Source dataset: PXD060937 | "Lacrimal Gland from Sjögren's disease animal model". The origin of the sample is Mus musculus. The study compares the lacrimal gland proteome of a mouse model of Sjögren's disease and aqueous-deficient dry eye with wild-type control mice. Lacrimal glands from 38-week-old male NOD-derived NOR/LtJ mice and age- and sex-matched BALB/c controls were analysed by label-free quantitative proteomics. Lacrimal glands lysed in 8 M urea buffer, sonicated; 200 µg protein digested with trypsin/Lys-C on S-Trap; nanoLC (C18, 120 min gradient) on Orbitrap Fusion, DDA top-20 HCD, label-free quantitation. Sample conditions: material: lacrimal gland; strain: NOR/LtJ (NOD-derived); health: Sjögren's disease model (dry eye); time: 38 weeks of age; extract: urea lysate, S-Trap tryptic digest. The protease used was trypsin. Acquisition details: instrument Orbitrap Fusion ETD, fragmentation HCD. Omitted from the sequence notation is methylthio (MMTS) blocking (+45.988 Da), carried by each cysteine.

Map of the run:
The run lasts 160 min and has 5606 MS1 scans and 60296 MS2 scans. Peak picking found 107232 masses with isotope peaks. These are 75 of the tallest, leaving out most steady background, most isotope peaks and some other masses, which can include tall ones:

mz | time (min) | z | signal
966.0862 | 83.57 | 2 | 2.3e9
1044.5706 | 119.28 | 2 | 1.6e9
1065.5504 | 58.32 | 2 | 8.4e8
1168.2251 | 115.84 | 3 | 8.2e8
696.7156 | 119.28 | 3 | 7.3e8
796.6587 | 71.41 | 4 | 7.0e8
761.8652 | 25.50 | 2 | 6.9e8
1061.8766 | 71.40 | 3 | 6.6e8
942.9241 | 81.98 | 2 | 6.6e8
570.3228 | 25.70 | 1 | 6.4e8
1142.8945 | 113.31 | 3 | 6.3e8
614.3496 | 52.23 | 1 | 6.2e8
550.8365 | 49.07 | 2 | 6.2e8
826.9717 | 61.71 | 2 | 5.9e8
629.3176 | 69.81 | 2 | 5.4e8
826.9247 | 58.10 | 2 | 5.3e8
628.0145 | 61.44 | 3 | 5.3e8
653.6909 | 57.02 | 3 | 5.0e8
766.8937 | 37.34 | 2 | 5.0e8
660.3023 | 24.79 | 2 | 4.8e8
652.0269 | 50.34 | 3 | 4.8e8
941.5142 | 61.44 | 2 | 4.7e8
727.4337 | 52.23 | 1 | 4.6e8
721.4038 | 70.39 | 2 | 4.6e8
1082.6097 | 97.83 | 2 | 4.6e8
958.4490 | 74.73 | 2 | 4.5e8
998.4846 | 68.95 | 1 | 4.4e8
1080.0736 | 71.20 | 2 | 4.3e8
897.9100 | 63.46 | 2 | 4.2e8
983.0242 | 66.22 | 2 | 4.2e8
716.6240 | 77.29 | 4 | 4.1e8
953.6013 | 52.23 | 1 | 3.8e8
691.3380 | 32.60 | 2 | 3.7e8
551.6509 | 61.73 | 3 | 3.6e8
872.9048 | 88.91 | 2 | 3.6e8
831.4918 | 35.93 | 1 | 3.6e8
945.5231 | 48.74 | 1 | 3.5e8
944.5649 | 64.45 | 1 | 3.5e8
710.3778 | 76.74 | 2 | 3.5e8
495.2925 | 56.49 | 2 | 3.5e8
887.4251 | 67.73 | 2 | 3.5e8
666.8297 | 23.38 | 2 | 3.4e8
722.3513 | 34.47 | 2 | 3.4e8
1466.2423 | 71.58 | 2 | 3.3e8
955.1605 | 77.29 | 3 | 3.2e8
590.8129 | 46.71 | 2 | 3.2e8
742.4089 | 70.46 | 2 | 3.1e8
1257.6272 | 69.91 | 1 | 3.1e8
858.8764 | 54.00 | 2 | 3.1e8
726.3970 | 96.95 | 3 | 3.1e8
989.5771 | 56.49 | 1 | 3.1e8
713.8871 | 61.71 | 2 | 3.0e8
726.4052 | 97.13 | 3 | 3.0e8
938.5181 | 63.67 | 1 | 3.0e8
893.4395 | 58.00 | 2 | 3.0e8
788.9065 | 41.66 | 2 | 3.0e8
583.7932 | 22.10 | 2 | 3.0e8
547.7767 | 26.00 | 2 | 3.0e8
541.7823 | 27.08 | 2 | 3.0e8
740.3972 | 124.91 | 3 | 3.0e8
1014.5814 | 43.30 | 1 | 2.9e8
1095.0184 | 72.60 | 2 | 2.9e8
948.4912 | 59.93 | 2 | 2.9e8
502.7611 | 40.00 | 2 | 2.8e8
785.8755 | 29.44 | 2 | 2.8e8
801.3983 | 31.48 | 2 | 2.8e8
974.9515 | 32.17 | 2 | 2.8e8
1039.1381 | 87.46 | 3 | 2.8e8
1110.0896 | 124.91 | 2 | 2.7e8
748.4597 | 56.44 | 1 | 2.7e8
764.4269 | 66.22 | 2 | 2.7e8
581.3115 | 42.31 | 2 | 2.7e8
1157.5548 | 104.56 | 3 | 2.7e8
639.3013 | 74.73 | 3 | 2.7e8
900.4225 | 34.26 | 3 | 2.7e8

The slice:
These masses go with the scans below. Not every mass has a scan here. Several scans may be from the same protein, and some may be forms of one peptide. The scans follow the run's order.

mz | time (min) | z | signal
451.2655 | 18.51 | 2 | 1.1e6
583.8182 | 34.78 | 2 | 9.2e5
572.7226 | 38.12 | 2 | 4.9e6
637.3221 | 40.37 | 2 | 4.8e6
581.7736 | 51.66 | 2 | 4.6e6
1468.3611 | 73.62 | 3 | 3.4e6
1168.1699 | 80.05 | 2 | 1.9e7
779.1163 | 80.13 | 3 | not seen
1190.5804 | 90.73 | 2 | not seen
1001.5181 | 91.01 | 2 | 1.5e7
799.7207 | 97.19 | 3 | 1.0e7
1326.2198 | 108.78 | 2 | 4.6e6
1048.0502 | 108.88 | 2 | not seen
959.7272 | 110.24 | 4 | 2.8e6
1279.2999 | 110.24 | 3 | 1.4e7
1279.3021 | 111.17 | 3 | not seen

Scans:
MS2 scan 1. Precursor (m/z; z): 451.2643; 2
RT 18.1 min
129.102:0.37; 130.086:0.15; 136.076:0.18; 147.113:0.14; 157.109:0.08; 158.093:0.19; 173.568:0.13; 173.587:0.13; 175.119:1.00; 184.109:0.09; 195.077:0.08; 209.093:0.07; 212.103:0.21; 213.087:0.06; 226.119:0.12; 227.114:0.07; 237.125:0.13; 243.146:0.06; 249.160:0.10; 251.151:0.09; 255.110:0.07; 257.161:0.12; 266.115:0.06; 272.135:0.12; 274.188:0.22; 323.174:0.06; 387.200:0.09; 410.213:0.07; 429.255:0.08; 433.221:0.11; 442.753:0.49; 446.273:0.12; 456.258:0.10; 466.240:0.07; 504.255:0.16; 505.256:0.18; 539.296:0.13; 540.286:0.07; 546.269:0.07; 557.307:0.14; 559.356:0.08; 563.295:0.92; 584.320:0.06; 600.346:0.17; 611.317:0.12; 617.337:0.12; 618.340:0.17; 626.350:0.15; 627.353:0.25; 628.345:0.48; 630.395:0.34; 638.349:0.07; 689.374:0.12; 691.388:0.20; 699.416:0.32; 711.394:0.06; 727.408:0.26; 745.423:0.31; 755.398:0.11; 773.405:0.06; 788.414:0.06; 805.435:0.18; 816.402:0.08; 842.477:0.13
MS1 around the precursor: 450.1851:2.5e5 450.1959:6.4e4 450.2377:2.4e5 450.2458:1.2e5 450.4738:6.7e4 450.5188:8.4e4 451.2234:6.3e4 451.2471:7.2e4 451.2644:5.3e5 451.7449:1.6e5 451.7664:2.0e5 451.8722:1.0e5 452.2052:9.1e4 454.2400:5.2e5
Suggested sequence: RDAITAVR
ID confidence: 0.99
Other candidates: nothing close
Source protein: Collagen alpha-3(VI) chain (Col6a3, E9PWQ3)
Peak identities: y1-H2O+ 157.109; y1-NH3+ 158.093; y1+ 175.119; b2-NH3+ 255.110; y2-NH3+ 257.161; b2+ 272.135; y2+ 274.188; precursor-NH3++ 442.753; y4+ 446.273; b4+ 456.258; b5-H2O+ 539.296; b5+ 557.307; y5+ 559.356; a6+ 600.346; b6-NH3+ 611.317; b6+ 628.345; y6+ 630.395; a7+ 699.416; b7+ 727.408; y7+ 745.423

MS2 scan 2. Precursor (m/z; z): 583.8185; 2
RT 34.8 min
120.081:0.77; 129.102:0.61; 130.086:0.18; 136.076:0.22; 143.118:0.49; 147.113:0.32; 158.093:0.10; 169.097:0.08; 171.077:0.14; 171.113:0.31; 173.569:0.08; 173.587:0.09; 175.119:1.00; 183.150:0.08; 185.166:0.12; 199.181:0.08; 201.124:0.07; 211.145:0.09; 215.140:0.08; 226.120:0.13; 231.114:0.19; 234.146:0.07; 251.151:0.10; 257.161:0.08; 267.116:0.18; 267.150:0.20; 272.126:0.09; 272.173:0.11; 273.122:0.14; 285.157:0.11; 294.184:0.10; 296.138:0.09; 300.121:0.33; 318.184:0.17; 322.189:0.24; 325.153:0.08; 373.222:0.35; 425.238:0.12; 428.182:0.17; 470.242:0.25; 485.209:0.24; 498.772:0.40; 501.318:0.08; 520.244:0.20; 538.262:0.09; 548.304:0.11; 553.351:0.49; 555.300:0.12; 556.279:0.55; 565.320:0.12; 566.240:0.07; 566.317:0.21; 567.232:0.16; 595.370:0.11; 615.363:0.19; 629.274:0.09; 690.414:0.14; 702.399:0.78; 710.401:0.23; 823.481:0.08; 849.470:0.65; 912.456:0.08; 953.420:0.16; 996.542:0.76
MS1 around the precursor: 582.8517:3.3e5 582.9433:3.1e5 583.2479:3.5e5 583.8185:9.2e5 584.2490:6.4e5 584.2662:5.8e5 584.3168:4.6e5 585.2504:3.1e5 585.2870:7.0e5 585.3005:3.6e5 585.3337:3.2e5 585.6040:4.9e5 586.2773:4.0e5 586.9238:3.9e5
Suggested sequence: AVFFSNKPTR
ID confidence: 0.99
Other candidates: nothing close
Source protein: Collagen alpha-3(VI) chain (Col6a3, E9PWQ3)
Peak identities: imm. F 120.081; a2+ 143.118; y1-NH3+ 158.093; b2+ 171.113; y1+ 175.119; b3+ 318.184; y3+ 373.222; y7++ 425.238; y8++ 498.772; y4+ 501.318; y9++ 548.304; y5+ 615.363; y6+ 702.399; y7+ 849.470; y8+ 996.542

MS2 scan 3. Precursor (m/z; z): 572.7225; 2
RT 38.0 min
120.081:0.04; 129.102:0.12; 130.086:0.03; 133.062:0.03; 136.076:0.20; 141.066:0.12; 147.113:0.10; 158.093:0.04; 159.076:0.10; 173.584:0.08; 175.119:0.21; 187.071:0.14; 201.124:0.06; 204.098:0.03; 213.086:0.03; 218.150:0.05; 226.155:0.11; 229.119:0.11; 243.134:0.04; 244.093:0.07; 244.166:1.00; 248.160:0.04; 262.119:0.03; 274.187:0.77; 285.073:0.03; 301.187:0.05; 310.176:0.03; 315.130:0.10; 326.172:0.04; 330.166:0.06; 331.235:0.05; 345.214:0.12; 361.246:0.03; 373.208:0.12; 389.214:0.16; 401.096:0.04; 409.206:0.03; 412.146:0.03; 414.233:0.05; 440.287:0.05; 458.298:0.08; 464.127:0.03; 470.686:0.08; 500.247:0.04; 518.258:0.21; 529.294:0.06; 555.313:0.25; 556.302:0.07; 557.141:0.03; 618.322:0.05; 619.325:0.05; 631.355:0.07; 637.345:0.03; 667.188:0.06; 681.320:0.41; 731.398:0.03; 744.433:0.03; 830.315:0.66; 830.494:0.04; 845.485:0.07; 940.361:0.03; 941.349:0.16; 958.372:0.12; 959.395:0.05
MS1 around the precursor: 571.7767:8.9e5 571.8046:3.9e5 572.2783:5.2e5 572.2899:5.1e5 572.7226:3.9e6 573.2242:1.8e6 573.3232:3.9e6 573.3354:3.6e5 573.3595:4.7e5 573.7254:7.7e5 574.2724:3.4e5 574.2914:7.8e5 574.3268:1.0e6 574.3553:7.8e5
Suggested sequence: ADQCYEDVR
ID confidence: 0.99
Other candidates: nothing close
Source protein: Coronin-1A (Coro1a, O89053)
Peak identities: imm. Y 136.076; y1-NH3+ 158.093; a2+ 159.076; y1+ 175.119; b2+ 187.071; int. DQ 244.093; y2+ 274.187; b3+ 315.130; y3+ 389.214; b4+ 464.127; y7-H2O++ 470.686; y4-H2O+ 500.247; y4+ 518.258; int. CYED 557.141; y5+ 681.320; y6+ 830.315; y7-H2O+ 940.361; y7-NH3+ 941.349; y7+ 958.372

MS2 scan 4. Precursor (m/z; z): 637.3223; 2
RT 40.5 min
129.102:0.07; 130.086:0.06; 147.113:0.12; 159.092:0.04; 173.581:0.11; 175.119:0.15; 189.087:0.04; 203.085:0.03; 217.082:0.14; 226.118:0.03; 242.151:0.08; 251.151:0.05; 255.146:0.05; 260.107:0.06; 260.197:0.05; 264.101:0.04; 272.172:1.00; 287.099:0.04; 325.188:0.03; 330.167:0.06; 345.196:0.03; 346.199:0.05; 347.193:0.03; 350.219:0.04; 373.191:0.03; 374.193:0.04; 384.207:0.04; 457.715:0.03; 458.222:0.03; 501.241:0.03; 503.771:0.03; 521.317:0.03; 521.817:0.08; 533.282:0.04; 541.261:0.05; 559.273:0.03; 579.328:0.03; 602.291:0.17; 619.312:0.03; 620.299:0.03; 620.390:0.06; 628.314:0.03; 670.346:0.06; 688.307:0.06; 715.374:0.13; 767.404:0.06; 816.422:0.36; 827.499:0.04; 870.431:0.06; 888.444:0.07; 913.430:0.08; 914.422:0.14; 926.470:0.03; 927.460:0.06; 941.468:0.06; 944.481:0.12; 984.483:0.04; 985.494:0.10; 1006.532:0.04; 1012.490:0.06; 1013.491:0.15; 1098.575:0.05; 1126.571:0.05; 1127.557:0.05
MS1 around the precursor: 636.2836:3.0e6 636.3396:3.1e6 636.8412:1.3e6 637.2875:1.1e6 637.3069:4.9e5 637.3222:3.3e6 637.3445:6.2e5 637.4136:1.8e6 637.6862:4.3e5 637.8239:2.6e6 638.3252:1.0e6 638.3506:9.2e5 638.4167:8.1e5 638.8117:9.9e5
Suggested sequence: TDLQTITNDPR
ID confidence: 0.99
Other candidates: nothing close
Source protein: Collagen alpha-3(VI) chain (Col6a3, E9PWQ3)
Peak identities: y1+ 175.119; a2+ 189.087; b2+ 217.082; int. LQ 242.151; y2-NH3+ 255.146; y2+ 272.172; b3+ 330.167; b4+ 458.222; y4+ 501.241; b5-H2O+ 541.261; b5+ 559.273; y5+ 602.291; precursor-H2O++ 628.314; y6+ 715.374; y7+ 816.422; y8-H2O+ 926.470; y8-NH3+ 927.460; y8+ 944.481

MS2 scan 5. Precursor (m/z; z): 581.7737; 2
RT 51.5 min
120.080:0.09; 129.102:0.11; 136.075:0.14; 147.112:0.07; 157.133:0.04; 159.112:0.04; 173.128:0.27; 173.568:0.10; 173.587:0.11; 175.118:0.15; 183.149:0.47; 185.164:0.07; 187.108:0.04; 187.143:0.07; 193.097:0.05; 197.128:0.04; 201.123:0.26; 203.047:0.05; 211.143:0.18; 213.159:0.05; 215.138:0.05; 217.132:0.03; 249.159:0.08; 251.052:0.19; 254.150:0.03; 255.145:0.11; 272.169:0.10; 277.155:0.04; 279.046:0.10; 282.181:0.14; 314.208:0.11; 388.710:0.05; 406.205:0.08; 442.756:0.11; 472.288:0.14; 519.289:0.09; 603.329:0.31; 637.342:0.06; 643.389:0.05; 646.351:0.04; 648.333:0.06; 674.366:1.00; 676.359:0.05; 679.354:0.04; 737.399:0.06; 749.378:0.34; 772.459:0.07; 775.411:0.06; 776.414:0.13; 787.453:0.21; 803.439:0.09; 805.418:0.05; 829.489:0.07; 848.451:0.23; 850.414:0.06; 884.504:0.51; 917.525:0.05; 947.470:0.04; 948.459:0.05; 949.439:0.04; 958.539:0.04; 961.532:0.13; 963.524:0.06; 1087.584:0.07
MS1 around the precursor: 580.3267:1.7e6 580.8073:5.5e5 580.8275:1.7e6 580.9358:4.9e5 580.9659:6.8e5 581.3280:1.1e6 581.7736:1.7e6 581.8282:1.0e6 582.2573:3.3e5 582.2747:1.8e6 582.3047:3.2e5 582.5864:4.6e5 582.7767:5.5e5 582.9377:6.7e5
Suggested sequence: CEPIAMTVPR
ID confidence: 0.99
Other candidates: nothing close
Source protein: Coronin-1A (Coro1a, O89053)
Peak identities: y1+ 175.118; a2+ 251.052; y2-NH3+ 255.145; y2+ 272.169; b2+ 279.046; int. PIA 282.181; y8++ 442.756; y4+ 472.288; y5+ 603.329; y6+ 674.366; y7+ 787.453; y8+ 884.504
Apparently also in the isolation window: SLLVTELGSSR (2+), giving b2+ 201.123; b3+ 314.208; y4+ 406.205; y5+ 519.289; y6+ 648.333; y7+ 749.378; y8+ 848.451; y9+ 961.532

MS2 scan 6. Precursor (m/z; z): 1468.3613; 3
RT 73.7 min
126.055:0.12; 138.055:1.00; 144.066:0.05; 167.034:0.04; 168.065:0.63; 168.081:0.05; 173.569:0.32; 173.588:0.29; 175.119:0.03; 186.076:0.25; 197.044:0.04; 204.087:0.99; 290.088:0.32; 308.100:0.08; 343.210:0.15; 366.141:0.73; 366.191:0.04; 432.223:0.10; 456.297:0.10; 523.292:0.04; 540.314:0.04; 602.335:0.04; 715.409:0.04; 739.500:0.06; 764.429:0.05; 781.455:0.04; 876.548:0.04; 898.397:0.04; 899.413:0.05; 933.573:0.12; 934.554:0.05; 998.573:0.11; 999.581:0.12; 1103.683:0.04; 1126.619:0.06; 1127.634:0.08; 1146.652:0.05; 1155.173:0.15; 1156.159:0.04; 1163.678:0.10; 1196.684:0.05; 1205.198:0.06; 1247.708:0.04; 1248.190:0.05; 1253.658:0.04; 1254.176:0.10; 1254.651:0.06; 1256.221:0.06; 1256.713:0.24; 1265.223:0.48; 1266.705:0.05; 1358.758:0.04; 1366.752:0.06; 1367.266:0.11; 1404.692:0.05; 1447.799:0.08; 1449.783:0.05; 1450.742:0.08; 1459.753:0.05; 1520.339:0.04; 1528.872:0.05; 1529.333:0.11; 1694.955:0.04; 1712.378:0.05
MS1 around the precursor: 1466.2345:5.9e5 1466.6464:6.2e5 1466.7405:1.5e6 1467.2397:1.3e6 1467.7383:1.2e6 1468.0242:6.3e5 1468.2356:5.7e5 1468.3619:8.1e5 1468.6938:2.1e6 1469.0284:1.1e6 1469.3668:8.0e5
Suggested sequence: QLINALQIN(HexNAc4Hex4NeuGc2)NTAVGHALVLPAR as its M+2 isotope
ID confidence: 0.90
Other candidates: nothing close
Source protein: Collagen alpha-3(VI) chain (Col6a3, E9PWQ3)
Peak identities: ox HexNAc fragment 138.055; ox HexNAc fragment 144.066; ox HexNAc-2H2O 168.065; y1+ 175.119; ox HexNAc-H2O 186.076; ox HexNAc 204.087; ox NeuGc-H2O 290.088; ox NeuGc 308.100; y3+ 343.210; ox HexHexNAc 366.141; y4+ 456.297; b5-NH3+ 523.292; b5+ 540.314; b7-NH3+ 764.429; b7+ 781.455; y8+ 876.548; y9+ 933.573; y11+ 1103.683; Y0++ 1163.678; Y1++ 1265.223; Y2++ 1366.752; Y3++ 1447.799; y15-NH3+ 1528.872

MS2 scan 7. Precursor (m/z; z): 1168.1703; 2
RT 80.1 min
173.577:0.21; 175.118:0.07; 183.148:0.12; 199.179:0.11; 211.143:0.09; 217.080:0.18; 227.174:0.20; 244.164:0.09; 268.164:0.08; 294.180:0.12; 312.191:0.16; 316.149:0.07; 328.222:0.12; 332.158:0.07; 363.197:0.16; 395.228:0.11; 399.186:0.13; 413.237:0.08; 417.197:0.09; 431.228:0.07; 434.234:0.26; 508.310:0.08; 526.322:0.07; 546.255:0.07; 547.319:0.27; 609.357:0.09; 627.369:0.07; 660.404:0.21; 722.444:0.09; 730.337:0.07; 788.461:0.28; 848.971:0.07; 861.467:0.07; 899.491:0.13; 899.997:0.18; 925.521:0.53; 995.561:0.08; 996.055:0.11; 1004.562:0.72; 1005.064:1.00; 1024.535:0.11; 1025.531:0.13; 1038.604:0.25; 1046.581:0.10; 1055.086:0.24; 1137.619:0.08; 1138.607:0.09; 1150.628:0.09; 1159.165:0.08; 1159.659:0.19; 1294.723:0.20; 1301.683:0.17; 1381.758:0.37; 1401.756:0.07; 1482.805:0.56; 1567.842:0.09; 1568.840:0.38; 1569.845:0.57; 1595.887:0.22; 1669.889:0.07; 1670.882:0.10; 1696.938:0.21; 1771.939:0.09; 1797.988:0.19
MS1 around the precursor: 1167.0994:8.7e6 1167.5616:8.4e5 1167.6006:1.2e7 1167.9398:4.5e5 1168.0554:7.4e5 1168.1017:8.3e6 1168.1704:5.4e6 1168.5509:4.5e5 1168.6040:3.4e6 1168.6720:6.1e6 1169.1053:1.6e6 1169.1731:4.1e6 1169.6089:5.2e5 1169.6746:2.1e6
Suggested sequence: LLTPITTLTSQQIHQILASTR
ID confidence: 0.99
Other candidates: nothing close
Source protein: Collagen alpha-3(VI) chain (Col6a3, E9PWQ3)
Peak identities: y1+ 175.118; int. PI-CO 183.148; a2+ 199.179; int. PI 211.143; b2+ 227.174; int. LTP-H2O 294.180; int. LTP 312.191; b3+ 328.222; y3+ 363.197; int. TPIT 413.237; y4+ 434.234; int. PITTL 526.322; y5+ 547.319; int. PITTLT 627.369; y6+ 660.404; b7-H2O+ 722.444; y7+ 788.461; y15++ 848.971; y16++ 899.491; y16++ isotope 899.997; y8+ 925.521; y18-H2O++ 995.561; y18-NH3++ 996.055; y18++ 1004.562; y18++ isotope 1005.064; y9+ 1038.604; y19-NH3++ 1046.581; y19++ 1055.086; precursor-H2O++ 1159.165; precursor-NH3++ 1159.659; y11+ 1294.723; y12+ 1381.758; y13+ 1482.805; y14+ 1595.887; y15+ 1696.938; y16+ 1797.988
Apparently also in the isolation window: SEVTFTTPAVYIYTSGTTGLPK (2+), giving b2+ 217.080; y2+ 244.164; b3+ 316.149; b4+ 417.197; y9+ 861.467; y10+ 1024.535; y11+ 1137.619; y15+ 1567.842

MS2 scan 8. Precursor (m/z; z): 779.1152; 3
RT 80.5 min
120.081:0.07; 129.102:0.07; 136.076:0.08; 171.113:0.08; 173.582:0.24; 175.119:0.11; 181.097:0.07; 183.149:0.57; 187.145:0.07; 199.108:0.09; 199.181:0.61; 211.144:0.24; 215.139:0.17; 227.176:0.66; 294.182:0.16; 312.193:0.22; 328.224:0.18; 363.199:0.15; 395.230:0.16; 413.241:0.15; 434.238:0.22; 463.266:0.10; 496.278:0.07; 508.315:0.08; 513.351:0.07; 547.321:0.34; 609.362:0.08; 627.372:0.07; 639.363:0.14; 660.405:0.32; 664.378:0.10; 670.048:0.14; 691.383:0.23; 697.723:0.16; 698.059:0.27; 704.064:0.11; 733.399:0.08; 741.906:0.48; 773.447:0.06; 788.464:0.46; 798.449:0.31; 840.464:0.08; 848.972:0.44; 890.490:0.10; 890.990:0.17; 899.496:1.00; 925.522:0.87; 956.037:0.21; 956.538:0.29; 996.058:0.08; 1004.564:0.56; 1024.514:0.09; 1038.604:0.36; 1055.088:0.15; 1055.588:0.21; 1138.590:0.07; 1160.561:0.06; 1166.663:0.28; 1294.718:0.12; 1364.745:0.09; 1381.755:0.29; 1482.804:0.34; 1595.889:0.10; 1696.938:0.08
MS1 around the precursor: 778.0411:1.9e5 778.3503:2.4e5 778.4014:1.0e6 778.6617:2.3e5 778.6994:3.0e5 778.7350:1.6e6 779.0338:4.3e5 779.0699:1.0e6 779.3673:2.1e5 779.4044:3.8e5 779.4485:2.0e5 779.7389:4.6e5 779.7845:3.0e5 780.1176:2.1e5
The same neutral mass as scan 7, at another charge and at about the same time. The peaks in common include that scan's y12+, y13+, y14+, y15+, y15++, y16++, y18++ and y19++.
Suggested sequence: LLTPITTLTSQQIHQILASTR
ID confidence: 0.99
Other candidates: nothing close
Source protein: Collagen alpha-3(VI) chain (Col6a3, E9PWQ3)
Peak identities: int. TP-CO 171.113; y1+ 175.119; int. TP-H2O 181.097; int. PI-CO 183.149; int. LT-CO 187.145; int. TP 199.108; a2+ 199.181; int. PI 211.144; int. LT 215.139; b2+ 227.176; int. LTP-H2O 294.182; int. LTP 312.193; b3+ 328.224; y3+ 363.199; int. TPIT 413.241; y4+ 434.238; y8++ 463.266; y5+ 547.321; int. PITTLT 627.372; y6+ 660.405; y18+++ 670.048; y12++ 691.383; y13-NH3++ 733.399; y13++ 741.906; precursor-NH3+++ 773.447; y7+ 788.464; y14++ 798.449; y15-NH3++ 840.464; y15++ 848.972; y16-H2O++ 890.490; y16-NH3++ 890.990; y16++ 899.496; y8+ 925.522; y17++ 956.037; y17++ isotope 956.538; y18-NH3++ 996.058; y18++ 1004.564; y9+ 1038.604; y19++ 1055.088; y19++ isotope 1055.588; y10+ 1166.663; y11+ 1294.718; y12+ 1381.755; y13+ 1482.804; y14+ 1595.889; y15+ 1696.938

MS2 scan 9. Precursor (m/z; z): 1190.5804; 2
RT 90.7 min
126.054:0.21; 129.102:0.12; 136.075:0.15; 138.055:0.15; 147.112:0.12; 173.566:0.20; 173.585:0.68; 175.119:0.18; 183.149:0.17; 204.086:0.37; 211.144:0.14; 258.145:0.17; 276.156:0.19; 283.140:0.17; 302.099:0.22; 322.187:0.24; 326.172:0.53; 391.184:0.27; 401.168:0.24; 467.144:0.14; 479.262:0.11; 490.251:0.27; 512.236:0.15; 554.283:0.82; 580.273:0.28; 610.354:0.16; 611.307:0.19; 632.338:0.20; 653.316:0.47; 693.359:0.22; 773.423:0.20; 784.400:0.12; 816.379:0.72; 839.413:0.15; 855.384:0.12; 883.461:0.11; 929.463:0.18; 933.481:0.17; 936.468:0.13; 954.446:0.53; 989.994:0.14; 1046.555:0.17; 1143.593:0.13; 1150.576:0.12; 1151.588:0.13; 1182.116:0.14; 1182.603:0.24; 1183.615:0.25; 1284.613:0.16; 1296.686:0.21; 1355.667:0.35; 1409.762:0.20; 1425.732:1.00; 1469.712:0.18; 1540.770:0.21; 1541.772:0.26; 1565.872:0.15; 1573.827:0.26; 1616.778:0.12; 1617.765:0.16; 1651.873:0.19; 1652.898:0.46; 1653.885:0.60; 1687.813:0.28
Suggested sequence: AELEHIAFNPSLVYLMDDFR
ID confidence: 0.90
Other candidates: nothing close
Source protein: Collagen alpha-3(VI) chain (Col6a3, E9PWQ3)
Peak identities: imm. Y 136.075; y1+ 175.119; y2+ 322.187; b5+ 580.273; b6+ 693.359; b14-NH3++ 784.400; y11+ 1355.667; y12+ 1469.712; y13+ 1616.778; y14+ 1687.813

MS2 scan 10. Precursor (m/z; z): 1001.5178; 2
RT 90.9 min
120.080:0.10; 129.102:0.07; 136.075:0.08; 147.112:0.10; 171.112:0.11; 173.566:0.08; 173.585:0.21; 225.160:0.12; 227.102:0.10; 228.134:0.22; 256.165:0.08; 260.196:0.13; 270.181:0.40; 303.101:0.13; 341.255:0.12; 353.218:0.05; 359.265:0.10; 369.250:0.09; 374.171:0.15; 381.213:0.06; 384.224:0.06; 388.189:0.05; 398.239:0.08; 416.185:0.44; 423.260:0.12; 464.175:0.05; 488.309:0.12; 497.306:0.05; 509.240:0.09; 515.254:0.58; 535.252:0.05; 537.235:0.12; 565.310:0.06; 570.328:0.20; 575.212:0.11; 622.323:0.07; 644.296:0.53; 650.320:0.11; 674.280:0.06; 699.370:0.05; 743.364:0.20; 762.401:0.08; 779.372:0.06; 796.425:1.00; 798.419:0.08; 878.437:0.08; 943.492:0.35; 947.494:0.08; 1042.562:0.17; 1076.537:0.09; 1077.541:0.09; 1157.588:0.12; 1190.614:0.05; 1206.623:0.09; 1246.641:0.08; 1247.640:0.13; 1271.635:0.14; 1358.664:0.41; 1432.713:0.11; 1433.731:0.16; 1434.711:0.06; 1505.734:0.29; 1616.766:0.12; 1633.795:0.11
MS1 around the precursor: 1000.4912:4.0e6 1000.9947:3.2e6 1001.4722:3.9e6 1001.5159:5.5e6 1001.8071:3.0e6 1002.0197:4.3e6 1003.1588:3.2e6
Suggested sequence: IGVVQFSNDVFPEFYLK
ID confidence: 0.99
Other candidates: nothing close
Source protein: Collagen alpha-3(VI) chain (Col6a3, E9PWQ3)
Peak identities: imm. F 120.080; y1-H2O+ 129.102; imm. Y 136.075; y1+ 147.112; b2+ 171.112; int. PE 227.102; int. VQ 228.134; int. GVV 256.165; y2+ 260.196; b3+ 270.181; a4+ 341.255; b4+ 369.250; int. FPE 374.171; int. GVVQ 384.224; y3+ 423.260; int. FSND 464.175; b5+ 497.306; int. PEFY 537.235; y4+ 570.328; int. PEFYL 650.320; y5+ 699.370; y6+ 796.425; y7+ 943.492; y8+ 1042.562; y9+ 1157.588; b11+ 1206.623; y10+ 1271.635; y11+ 1358.664; b13+ 1432.713; y12+ 1505.734; y13-NH3+ 1616.766; y13+ 1633.795

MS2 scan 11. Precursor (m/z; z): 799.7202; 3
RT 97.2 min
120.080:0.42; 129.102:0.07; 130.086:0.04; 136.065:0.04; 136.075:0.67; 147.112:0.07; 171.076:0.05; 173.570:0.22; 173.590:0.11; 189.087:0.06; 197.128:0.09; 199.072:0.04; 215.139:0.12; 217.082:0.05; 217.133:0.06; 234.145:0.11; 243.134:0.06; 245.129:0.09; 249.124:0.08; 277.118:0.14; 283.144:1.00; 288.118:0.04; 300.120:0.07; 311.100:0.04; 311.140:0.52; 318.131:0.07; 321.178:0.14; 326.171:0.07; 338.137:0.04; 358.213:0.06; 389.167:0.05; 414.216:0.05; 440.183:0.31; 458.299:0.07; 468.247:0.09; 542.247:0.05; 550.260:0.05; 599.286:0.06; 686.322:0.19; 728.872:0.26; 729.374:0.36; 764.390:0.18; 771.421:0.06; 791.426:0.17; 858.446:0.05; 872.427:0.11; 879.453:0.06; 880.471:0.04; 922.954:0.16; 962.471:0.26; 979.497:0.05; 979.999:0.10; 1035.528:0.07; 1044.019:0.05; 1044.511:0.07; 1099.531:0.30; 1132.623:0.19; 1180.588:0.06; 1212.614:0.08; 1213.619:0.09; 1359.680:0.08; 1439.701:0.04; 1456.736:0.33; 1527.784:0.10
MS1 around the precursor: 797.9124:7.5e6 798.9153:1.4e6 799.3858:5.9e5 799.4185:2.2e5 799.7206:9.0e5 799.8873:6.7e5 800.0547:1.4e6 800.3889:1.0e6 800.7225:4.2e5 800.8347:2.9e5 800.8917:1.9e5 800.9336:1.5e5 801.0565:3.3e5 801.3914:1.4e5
Suggested sequence: YFEITSEAPFLHYLSMFSSK
ID confidence: 0.99
Other candidates: nothing close
Source protein: Coronin-1A (Coro1a, O89053)
Peak identities: imm. F 120.080; y1-H2O+ 129.102; y1-NH3+ 130.086; imm. Y 136.075; y1+ 147.112; int. TS-H2O 171.076; int. TS 189.087; int. IT-H2O 197.128; int. SE-H2O 199.072; int. IT 215.139; int. SE 217.082; int. PF-CO 217.133; y2+ 234.145; int. EI 243.134; int. PF 245.129; int. FE-CO 249.124; int. FE 277.118; a2+ 283.144; int. SEA 288.118; int. TSE-H2O 300.120; b2+ 311.140; int. TSE 318.131; y3+ 321.178; int. PFL 358.213; int. TSEA 389.167; int. LHY 414.216; b3+ 440.183; y4+ 468.247; y9++ 550.260; y5+ 599.286; y6+ 686.322; y12++ 728.872; y12++ isotope 729.374; y13++ 764.390; int. PFLHYL 771.421; y15++ 872.427; y16++ 922.954; y8+ 962.471; y17++ 979.497; y17++ isotope 979.999; y18++ 1044.019; y18++ isotope 1044.511; y9+ 1099.531; y10+ 1212.614; y10+ isotope 1213.619; y11+ 1359.680; y12-NH3+ 1439.701; y12+ 1456.736; y13+ 1527.784

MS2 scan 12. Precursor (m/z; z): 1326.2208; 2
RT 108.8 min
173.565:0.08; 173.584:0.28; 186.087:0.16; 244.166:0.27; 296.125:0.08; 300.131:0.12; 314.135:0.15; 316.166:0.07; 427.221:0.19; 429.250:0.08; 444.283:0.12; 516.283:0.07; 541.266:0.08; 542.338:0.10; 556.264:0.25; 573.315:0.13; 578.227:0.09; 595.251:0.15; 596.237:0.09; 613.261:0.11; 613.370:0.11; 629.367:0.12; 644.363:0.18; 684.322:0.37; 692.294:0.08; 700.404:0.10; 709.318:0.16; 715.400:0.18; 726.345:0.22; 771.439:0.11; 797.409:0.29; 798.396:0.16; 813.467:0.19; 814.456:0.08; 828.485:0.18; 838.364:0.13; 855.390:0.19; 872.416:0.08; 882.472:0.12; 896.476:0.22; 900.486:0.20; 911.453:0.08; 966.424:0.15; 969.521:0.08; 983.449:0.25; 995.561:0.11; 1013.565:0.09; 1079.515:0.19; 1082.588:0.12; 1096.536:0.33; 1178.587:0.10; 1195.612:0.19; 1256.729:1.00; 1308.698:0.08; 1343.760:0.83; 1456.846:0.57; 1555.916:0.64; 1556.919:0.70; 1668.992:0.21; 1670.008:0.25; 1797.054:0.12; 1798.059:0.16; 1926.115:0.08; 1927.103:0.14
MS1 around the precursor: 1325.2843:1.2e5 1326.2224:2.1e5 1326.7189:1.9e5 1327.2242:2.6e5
Suggested sequence: NANPSELEQIVLSPAFILAAESLPK
ID confidence: 0.99
Other candidates: nothing close
Source protein: Collagen alpha-3(VI) chain (Col6a3, E9PWQ3)
Peak identities: b2+ 186.087; y2+ 244.166; int. PSE-H2O 296.125; b3+ 300.131; int. PSE 314.135; int. PAF 316.166; int. PSEL 427.221; int. PAFI 429.250; y4+ 444.283; int. PAFIL 542.338; int. PSELE 556.264; b6-H2O+ 595.251; b6-NH3+ 596.237; b6+ 613.261; int. PAFILA 613.370; y6+ 644.363; int. PSELEQ 684.322; b7-NH3+ 709.318; y7+ 715.400; b7+ 726.345; y8+ 828.485; b8-NH3+ 838.364; b8+ 855.390; b9-NH3+ 966.424; b9+ 983.449; b10-NH3+ 1079.515; b10+ 1096.536; b11-NH3+ 1178.587; b11+ 1195.612; y12+ 1256.729; b12+ 1308.698; y13+ 1343.760; y14+ 1456.846; y15+ 1555.916; y15+ isotope 1556.919; y16+ 1668.992; y16+ isotope 1670.008; y17+ 1797.054; y17+ isotope 1798.059; y18+ 1926.115; y18+ isotope 1927.103

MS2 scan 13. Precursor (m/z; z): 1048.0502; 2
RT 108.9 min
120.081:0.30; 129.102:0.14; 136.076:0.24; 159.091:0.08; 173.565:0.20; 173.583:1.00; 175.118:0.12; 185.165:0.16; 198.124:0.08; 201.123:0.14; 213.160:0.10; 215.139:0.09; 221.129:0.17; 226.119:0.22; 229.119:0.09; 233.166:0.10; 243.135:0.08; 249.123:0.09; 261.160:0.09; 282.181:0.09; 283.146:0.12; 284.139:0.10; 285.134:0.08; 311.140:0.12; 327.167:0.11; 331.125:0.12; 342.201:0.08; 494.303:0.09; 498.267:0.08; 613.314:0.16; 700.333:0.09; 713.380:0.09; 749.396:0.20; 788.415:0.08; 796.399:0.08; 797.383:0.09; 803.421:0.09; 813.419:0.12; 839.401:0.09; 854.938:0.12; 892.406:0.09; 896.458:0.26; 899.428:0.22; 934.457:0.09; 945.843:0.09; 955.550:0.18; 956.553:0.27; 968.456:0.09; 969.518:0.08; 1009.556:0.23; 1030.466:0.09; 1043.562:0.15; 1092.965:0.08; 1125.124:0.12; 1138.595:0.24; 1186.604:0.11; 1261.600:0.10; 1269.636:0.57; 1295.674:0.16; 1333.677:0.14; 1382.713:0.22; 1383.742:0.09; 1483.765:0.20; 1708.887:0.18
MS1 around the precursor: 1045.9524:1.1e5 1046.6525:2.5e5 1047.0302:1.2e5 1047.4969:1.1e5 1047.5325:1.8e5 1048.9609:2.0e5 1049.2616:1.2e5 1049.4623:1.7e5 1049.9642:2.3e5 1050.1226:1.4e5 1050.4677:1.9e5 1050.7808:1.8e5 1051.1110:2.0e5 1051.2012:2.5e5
Suggested sequence: LVSSPQTIMELFFQEVAR
ID confidence: 0.99
Other candidates: nothing close
Source protein: Nuclear pore complex protein Nup160 (Nup160, Q9Z0W3)
Peak identities: imm. F 120.081; y1+ 175.118; a2+ 185.165; b2+ 213.160; b3-H2O+ 282.181; int. PQT 327.167; int. PQTIME 700.333; b7+ 713.380; y6+ 749.396; y14++ 854.938; y7+ 896.458; y8+ 1009.556; y9+ 1138.595; y10+ 1269.636; y11+ 1382.713; y12+ 1483.765; y14+ 1708.887

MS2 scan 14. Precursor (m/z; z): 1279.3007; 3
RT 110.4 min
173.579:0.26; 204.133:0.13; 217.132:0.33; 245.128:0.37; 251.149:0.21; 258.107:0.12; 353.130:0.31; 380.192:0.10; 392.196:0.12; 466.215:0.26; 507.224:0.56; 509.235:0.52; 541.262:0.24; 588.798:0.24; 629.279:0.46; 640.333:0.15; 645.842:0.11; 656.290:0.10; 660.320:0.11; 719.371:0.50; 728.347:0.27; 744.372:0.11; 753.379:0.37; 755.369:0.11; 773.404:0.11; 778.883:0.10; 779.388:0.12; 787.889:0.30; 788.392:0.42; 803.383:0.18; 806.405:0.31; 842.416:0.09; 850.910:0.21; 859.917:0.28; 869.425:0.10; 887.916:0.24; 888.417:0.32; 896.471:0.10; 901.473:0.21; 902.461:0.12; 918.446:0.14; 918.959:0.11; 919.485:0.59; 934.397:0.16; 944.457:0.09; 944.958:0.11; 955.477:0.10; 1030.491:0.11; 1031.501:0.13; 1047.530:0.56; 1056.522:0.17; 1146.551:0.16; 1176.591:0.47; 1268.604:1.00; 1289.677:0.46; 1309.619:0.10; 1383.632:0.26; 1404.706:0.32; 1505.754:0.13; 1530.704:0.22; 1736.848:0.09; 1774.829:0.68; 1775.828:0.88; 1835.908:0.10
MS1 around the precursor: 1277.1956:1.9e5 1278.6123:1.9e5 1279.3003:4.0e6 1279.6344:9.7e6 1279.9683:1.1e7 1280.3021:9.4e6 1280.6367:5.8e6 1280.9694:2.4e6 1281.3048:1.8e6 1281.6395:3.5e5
Suggested sequence: HLEEPLSLQELDTSSGVLLPFFDPDTNIVYLCGK
ID confidence: 0.99
Other candidates: nothing close
Source protein: Coronin-1A (Coro1a, O89053)
Peak identities: y2+ 204.133; int. PF-CO 217.132; int. PF 245.128; b2+ 251.149; int. QE 258.107; y3+ 353.130; b3+ 380.192; int. PFF 392.196; y4+ 466.215; int. PFFD 507.224; b4+ 509.235; int. PDTNI 541.262; b10++ 588.798; y5+ 629.279; int. PDTNIV 640.333; b6+ 719.371; y6+ 728.347; b13-H2O++ 744.372; b13++ 753.379; b14-H2O++ 787.889; b7-H2O+ 788.392; b7+ 806.405; b16-H2O++ 859.917; y15++ 887.916; y15++ isotope 888.417; b8-H2O+ 901.473; b17++ 918.446; b8+ 919.485; y16++ 944.457; y16++ isotope 944.958; y8+ 955.477; b9+ 1047.530; y9+ 1056.522; b10+ 1176.591; y11+ 1268.604; b11+ 1289.677; y12+ 1383.632; b12+ 1404.706; b13+ 1505.754; y13+ 1530.704; b16+ 1736.848; y15+ 1774.829; y15+ isotope 1775.828; b17+ 1835.908

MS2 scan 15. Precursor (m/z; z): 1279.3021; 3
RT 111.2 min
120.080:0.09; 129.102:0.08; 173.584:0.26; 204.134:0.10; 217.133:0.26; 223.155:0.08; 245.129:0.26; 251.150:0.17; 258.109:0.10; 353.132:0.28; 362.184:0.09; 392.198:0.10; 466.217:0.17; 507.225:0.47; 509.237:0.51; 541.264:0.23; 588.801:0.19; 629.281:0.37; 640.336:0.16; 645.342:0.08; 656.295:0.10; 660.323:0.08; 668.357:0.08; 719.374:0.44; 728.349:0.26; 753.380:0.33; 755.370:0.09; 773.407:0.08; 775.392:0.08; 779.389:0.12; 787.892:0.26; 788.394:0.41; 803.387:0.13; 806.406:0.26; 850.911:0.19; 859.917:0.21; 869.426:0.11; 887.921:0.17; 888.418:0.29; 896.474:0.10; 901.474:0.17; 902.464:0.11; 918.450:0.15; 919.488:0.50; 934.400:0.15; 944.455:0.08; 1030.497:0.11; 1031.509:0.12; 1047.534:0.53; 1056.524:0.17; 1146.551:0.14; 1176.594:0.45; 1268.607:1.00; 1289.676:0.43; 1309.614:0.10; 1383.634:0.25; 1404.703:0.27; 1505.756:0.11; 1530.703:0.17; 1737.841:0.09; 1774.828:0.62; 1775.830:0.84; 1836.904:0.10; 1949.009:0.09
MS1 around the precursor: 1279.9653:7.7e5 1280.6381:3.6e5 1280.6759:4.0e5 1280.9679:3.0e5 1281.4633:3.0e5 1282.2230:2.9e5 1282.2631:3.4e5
The same precursor as scan 14. Recurring here: that scan's y6+, y9+, y11+, y12+, y13+, y15+, y15++ and y16++.
Suggested sequence: HLEEPLSLQELDTSSGVLLPFFDPDTNIVYLCGK
ID confidence: 0.99
Other candidates: nothing close
Source protein: Coronin-1A (Coro1a, O89053)
Peak identities: imm. F 120.080; y1-H2O+ 129.102; y2+ 204.134; int. PF-CO 217.133; a2+ 223.155; int. PF 245.129; b2+ 251.150; int. QE 258.109; y3+ 353.132; b3-H2O+ 362.184; int. PFF 392.198; y4+ 466.217; int. PFFD 507.225; b4+ 509.237; int. PDTNI 541.264; b10++ 588.801; y5+ 629.281; int. PDTNIV 640.336; b11++ 645.342; b6+ 719.374; y6+ 728.349; b13++ 753.380; b14-H2O++ 787.892; b7-H2O+ 788.394; b7+ 806.406; b16-H2O++ 859.917; y15++ 887.921; y15++ isotope 888.418; b8-H2O+ 901.474; b17++ 918.450; b8+ 919.488; y16++ 944.455; y9+ 1056.524; b10+ 1176.594; y11+ 1268.607; b11+ 1289.676; y12+ 1383.634; b12+ 1404.703; b13+ 1505.756; y13+ 1530.703; y15+ 1774.828; y15+ isotope 1775.830; b18+ 1949.009

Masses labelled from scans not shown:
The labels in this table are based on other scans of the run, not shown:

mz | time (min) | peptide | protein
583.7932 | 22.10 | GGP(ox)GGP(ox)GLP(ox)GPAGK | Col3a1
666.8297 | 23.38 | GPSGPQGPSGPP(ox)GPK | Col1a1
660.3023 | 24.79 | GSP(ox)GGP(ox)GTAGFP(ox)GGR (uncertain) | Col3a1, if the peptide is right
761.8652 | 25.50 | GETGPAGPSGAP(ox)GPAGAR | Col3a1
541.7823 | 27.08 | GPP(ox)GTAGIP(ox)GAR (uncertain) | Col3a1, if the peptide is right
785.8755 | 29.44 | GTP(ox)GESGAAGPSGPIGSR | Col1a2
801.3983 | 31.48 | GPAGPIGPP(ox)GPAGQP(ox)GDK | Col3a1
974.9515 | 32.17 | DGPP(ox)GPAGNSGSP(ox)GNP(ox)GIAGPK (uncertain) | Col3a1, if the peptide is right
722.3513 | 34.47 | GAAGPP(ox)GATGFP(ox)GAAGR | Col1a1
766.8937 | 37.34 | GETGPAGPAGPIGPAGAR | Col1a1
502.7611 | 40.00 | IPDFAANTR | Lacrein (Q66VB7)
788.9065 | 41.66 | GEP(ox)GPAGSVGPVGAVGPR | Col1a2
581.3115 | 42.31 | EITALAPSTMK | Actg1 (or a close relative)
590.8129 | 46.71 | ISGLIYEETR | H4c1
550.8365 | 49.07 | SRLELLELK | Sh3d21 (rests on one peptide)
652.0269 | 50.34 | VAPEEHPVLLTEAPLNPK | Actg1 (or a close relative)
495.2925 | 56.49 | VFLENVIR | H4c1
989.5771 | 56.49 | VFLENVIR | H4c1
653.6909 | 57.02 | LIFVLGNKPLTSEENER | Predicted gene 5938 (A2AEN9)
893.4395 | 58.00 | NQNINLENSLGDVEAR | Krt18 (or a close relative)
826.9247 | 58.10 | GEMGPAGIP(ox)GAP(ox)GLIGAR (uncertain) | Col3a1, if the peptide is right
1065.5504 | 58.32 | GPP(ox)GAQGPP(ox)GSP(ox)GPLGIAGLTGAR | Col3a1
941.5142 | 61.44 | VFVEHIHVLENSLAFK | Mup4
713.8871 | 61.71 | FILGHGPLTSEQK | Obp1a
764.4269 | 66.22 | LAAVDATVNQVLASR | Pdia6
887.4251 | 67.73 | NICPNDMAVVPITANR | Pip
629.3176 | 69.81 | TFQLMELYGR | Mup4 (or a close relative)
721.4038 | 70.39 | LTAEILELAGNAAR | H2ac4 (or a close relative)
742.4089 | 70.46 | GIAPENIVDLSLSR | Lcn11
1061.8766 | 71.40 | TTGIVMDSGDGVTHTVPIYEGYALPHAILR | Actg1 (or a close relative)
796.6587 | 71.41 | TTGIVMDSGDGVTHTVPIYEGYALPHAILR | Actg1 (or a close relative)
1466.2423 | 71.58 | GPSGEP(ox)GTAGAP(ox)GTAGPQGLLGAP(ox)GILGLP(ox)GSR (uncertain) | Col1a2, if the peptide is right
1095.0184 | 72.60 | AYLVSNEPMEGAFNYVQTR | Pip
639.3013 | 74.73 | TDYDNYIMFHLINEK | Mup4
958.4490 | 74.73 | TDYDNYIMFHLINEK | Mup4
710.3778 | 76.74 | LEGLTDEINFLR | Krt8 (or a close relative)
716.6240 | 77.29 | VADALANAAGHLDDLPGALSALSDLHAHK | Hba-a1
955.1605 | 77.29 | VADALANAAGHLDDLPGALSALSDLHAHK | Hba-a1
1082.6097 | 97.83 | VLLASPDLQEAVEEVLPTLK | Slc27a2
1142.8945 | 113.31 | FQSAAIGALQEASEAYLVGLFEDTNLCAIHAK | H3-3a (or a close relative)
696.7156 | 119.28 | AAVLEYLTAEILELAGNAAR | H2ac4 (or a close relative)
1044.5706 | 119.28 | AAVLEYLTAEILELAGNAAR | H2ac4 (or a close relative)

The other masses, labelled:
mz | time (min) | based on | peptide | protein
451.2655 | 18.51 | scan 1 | RDAITAVR | Col6a3
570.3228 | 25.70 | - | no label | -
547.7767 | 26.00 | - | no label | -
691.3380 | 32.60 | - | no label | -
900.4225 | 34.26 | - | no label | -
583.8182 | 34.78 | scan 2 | AVFFSNKPTR | Col6a3
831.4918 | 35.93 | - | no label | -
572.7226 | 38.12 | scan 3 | ADQCYEDVR | Coro1a
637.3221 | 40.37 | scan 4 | TDLQTITNDPR | Col6a3
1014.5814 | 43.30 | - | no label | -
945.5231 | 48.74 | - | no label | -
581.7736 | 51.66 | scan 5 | CEPIAMTVPR | Coro1a
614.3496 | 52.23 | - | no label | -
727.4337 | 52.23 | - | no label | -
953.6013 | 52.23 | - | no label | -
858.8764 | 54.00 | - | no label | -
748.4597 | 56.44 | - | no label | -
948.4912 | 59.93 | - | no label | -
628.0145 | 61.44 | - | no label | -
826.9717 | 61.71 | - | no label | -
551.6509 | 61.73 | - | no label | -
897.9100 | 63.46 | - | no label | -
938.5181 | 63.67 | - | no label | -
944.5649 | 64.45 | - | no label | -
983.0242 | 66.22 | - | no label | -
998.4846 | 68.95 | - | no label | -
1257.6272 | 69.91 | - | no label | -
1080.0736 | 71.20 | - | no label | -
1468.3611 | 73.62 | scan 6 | QLINALQIN(HexNAc4Hex4NeuGc2)NTAVGHALVLPAR as its M+2 isotope | Col6a3
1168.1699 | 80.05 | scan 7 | LLTPITTLTSQQIHQILASTR | Col6a3
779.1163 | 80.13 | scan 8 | LLTPITTLTSQQIHQILASTR | Col6a3
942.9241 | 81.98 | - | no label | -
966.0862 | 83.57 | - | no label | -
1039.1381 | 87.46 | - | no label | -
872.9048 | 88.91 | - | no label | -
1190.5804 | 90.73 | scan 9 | AELEHIAFNPSLVYLMDDFR | Col6a3
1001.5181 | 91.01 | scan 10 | IGVVQFSNDVFPEFYLK | Col6a3
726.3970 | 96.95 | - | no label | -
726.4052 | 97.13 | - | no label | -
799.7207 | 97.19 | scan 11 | YFEITSEAPFLHYLSMFSSK | Coro1a
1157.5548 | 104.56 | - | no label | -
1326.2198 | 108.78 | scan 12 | NANPSELEQIVLSPAFILAAESLPK | Col6a3
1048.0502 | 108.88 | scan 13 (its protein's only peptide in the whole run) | LVSSPQTIMELFFQEVAR | Nup160 (rests on one peptide)
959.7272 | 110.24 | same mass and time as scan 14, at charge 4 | HLEEPLSLQELDTSSGVLLPFFDPDTNIVYLCGK | Coro1a
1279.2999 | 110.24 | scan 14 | HLEEPLSLQELDTSSGVLLPFFDPDTNIVYLCGK | Coro1a
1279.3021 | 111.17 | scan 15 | HLEEPLSLQELDTSSGVLLPFFDPDTNIVYLCGK | Coro1a
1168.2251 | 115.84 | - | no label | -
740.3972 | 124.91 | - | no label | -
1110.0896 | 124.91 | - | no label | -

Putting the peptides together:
- Scans 1, 2, 4, 6, 7, 8, 9, 10 and 12: 8 peptides of Collagen alpha-3(VI) chain (Col6a3, E9PWQ3). These scans cover residues 505-512, 783-802, 976-1000, 1401-1421, 1472-1488, 1578-1588, 2509-2518 and 2547-2568 of its 3284 residues.
- Scans 3, 5, 11, 14 and 15: 4 peptides of Coronin-1A (Coro1a, O89053). These scans cover residues 21-29, 254-287, 294-313 and 345-354 of its 461 residues.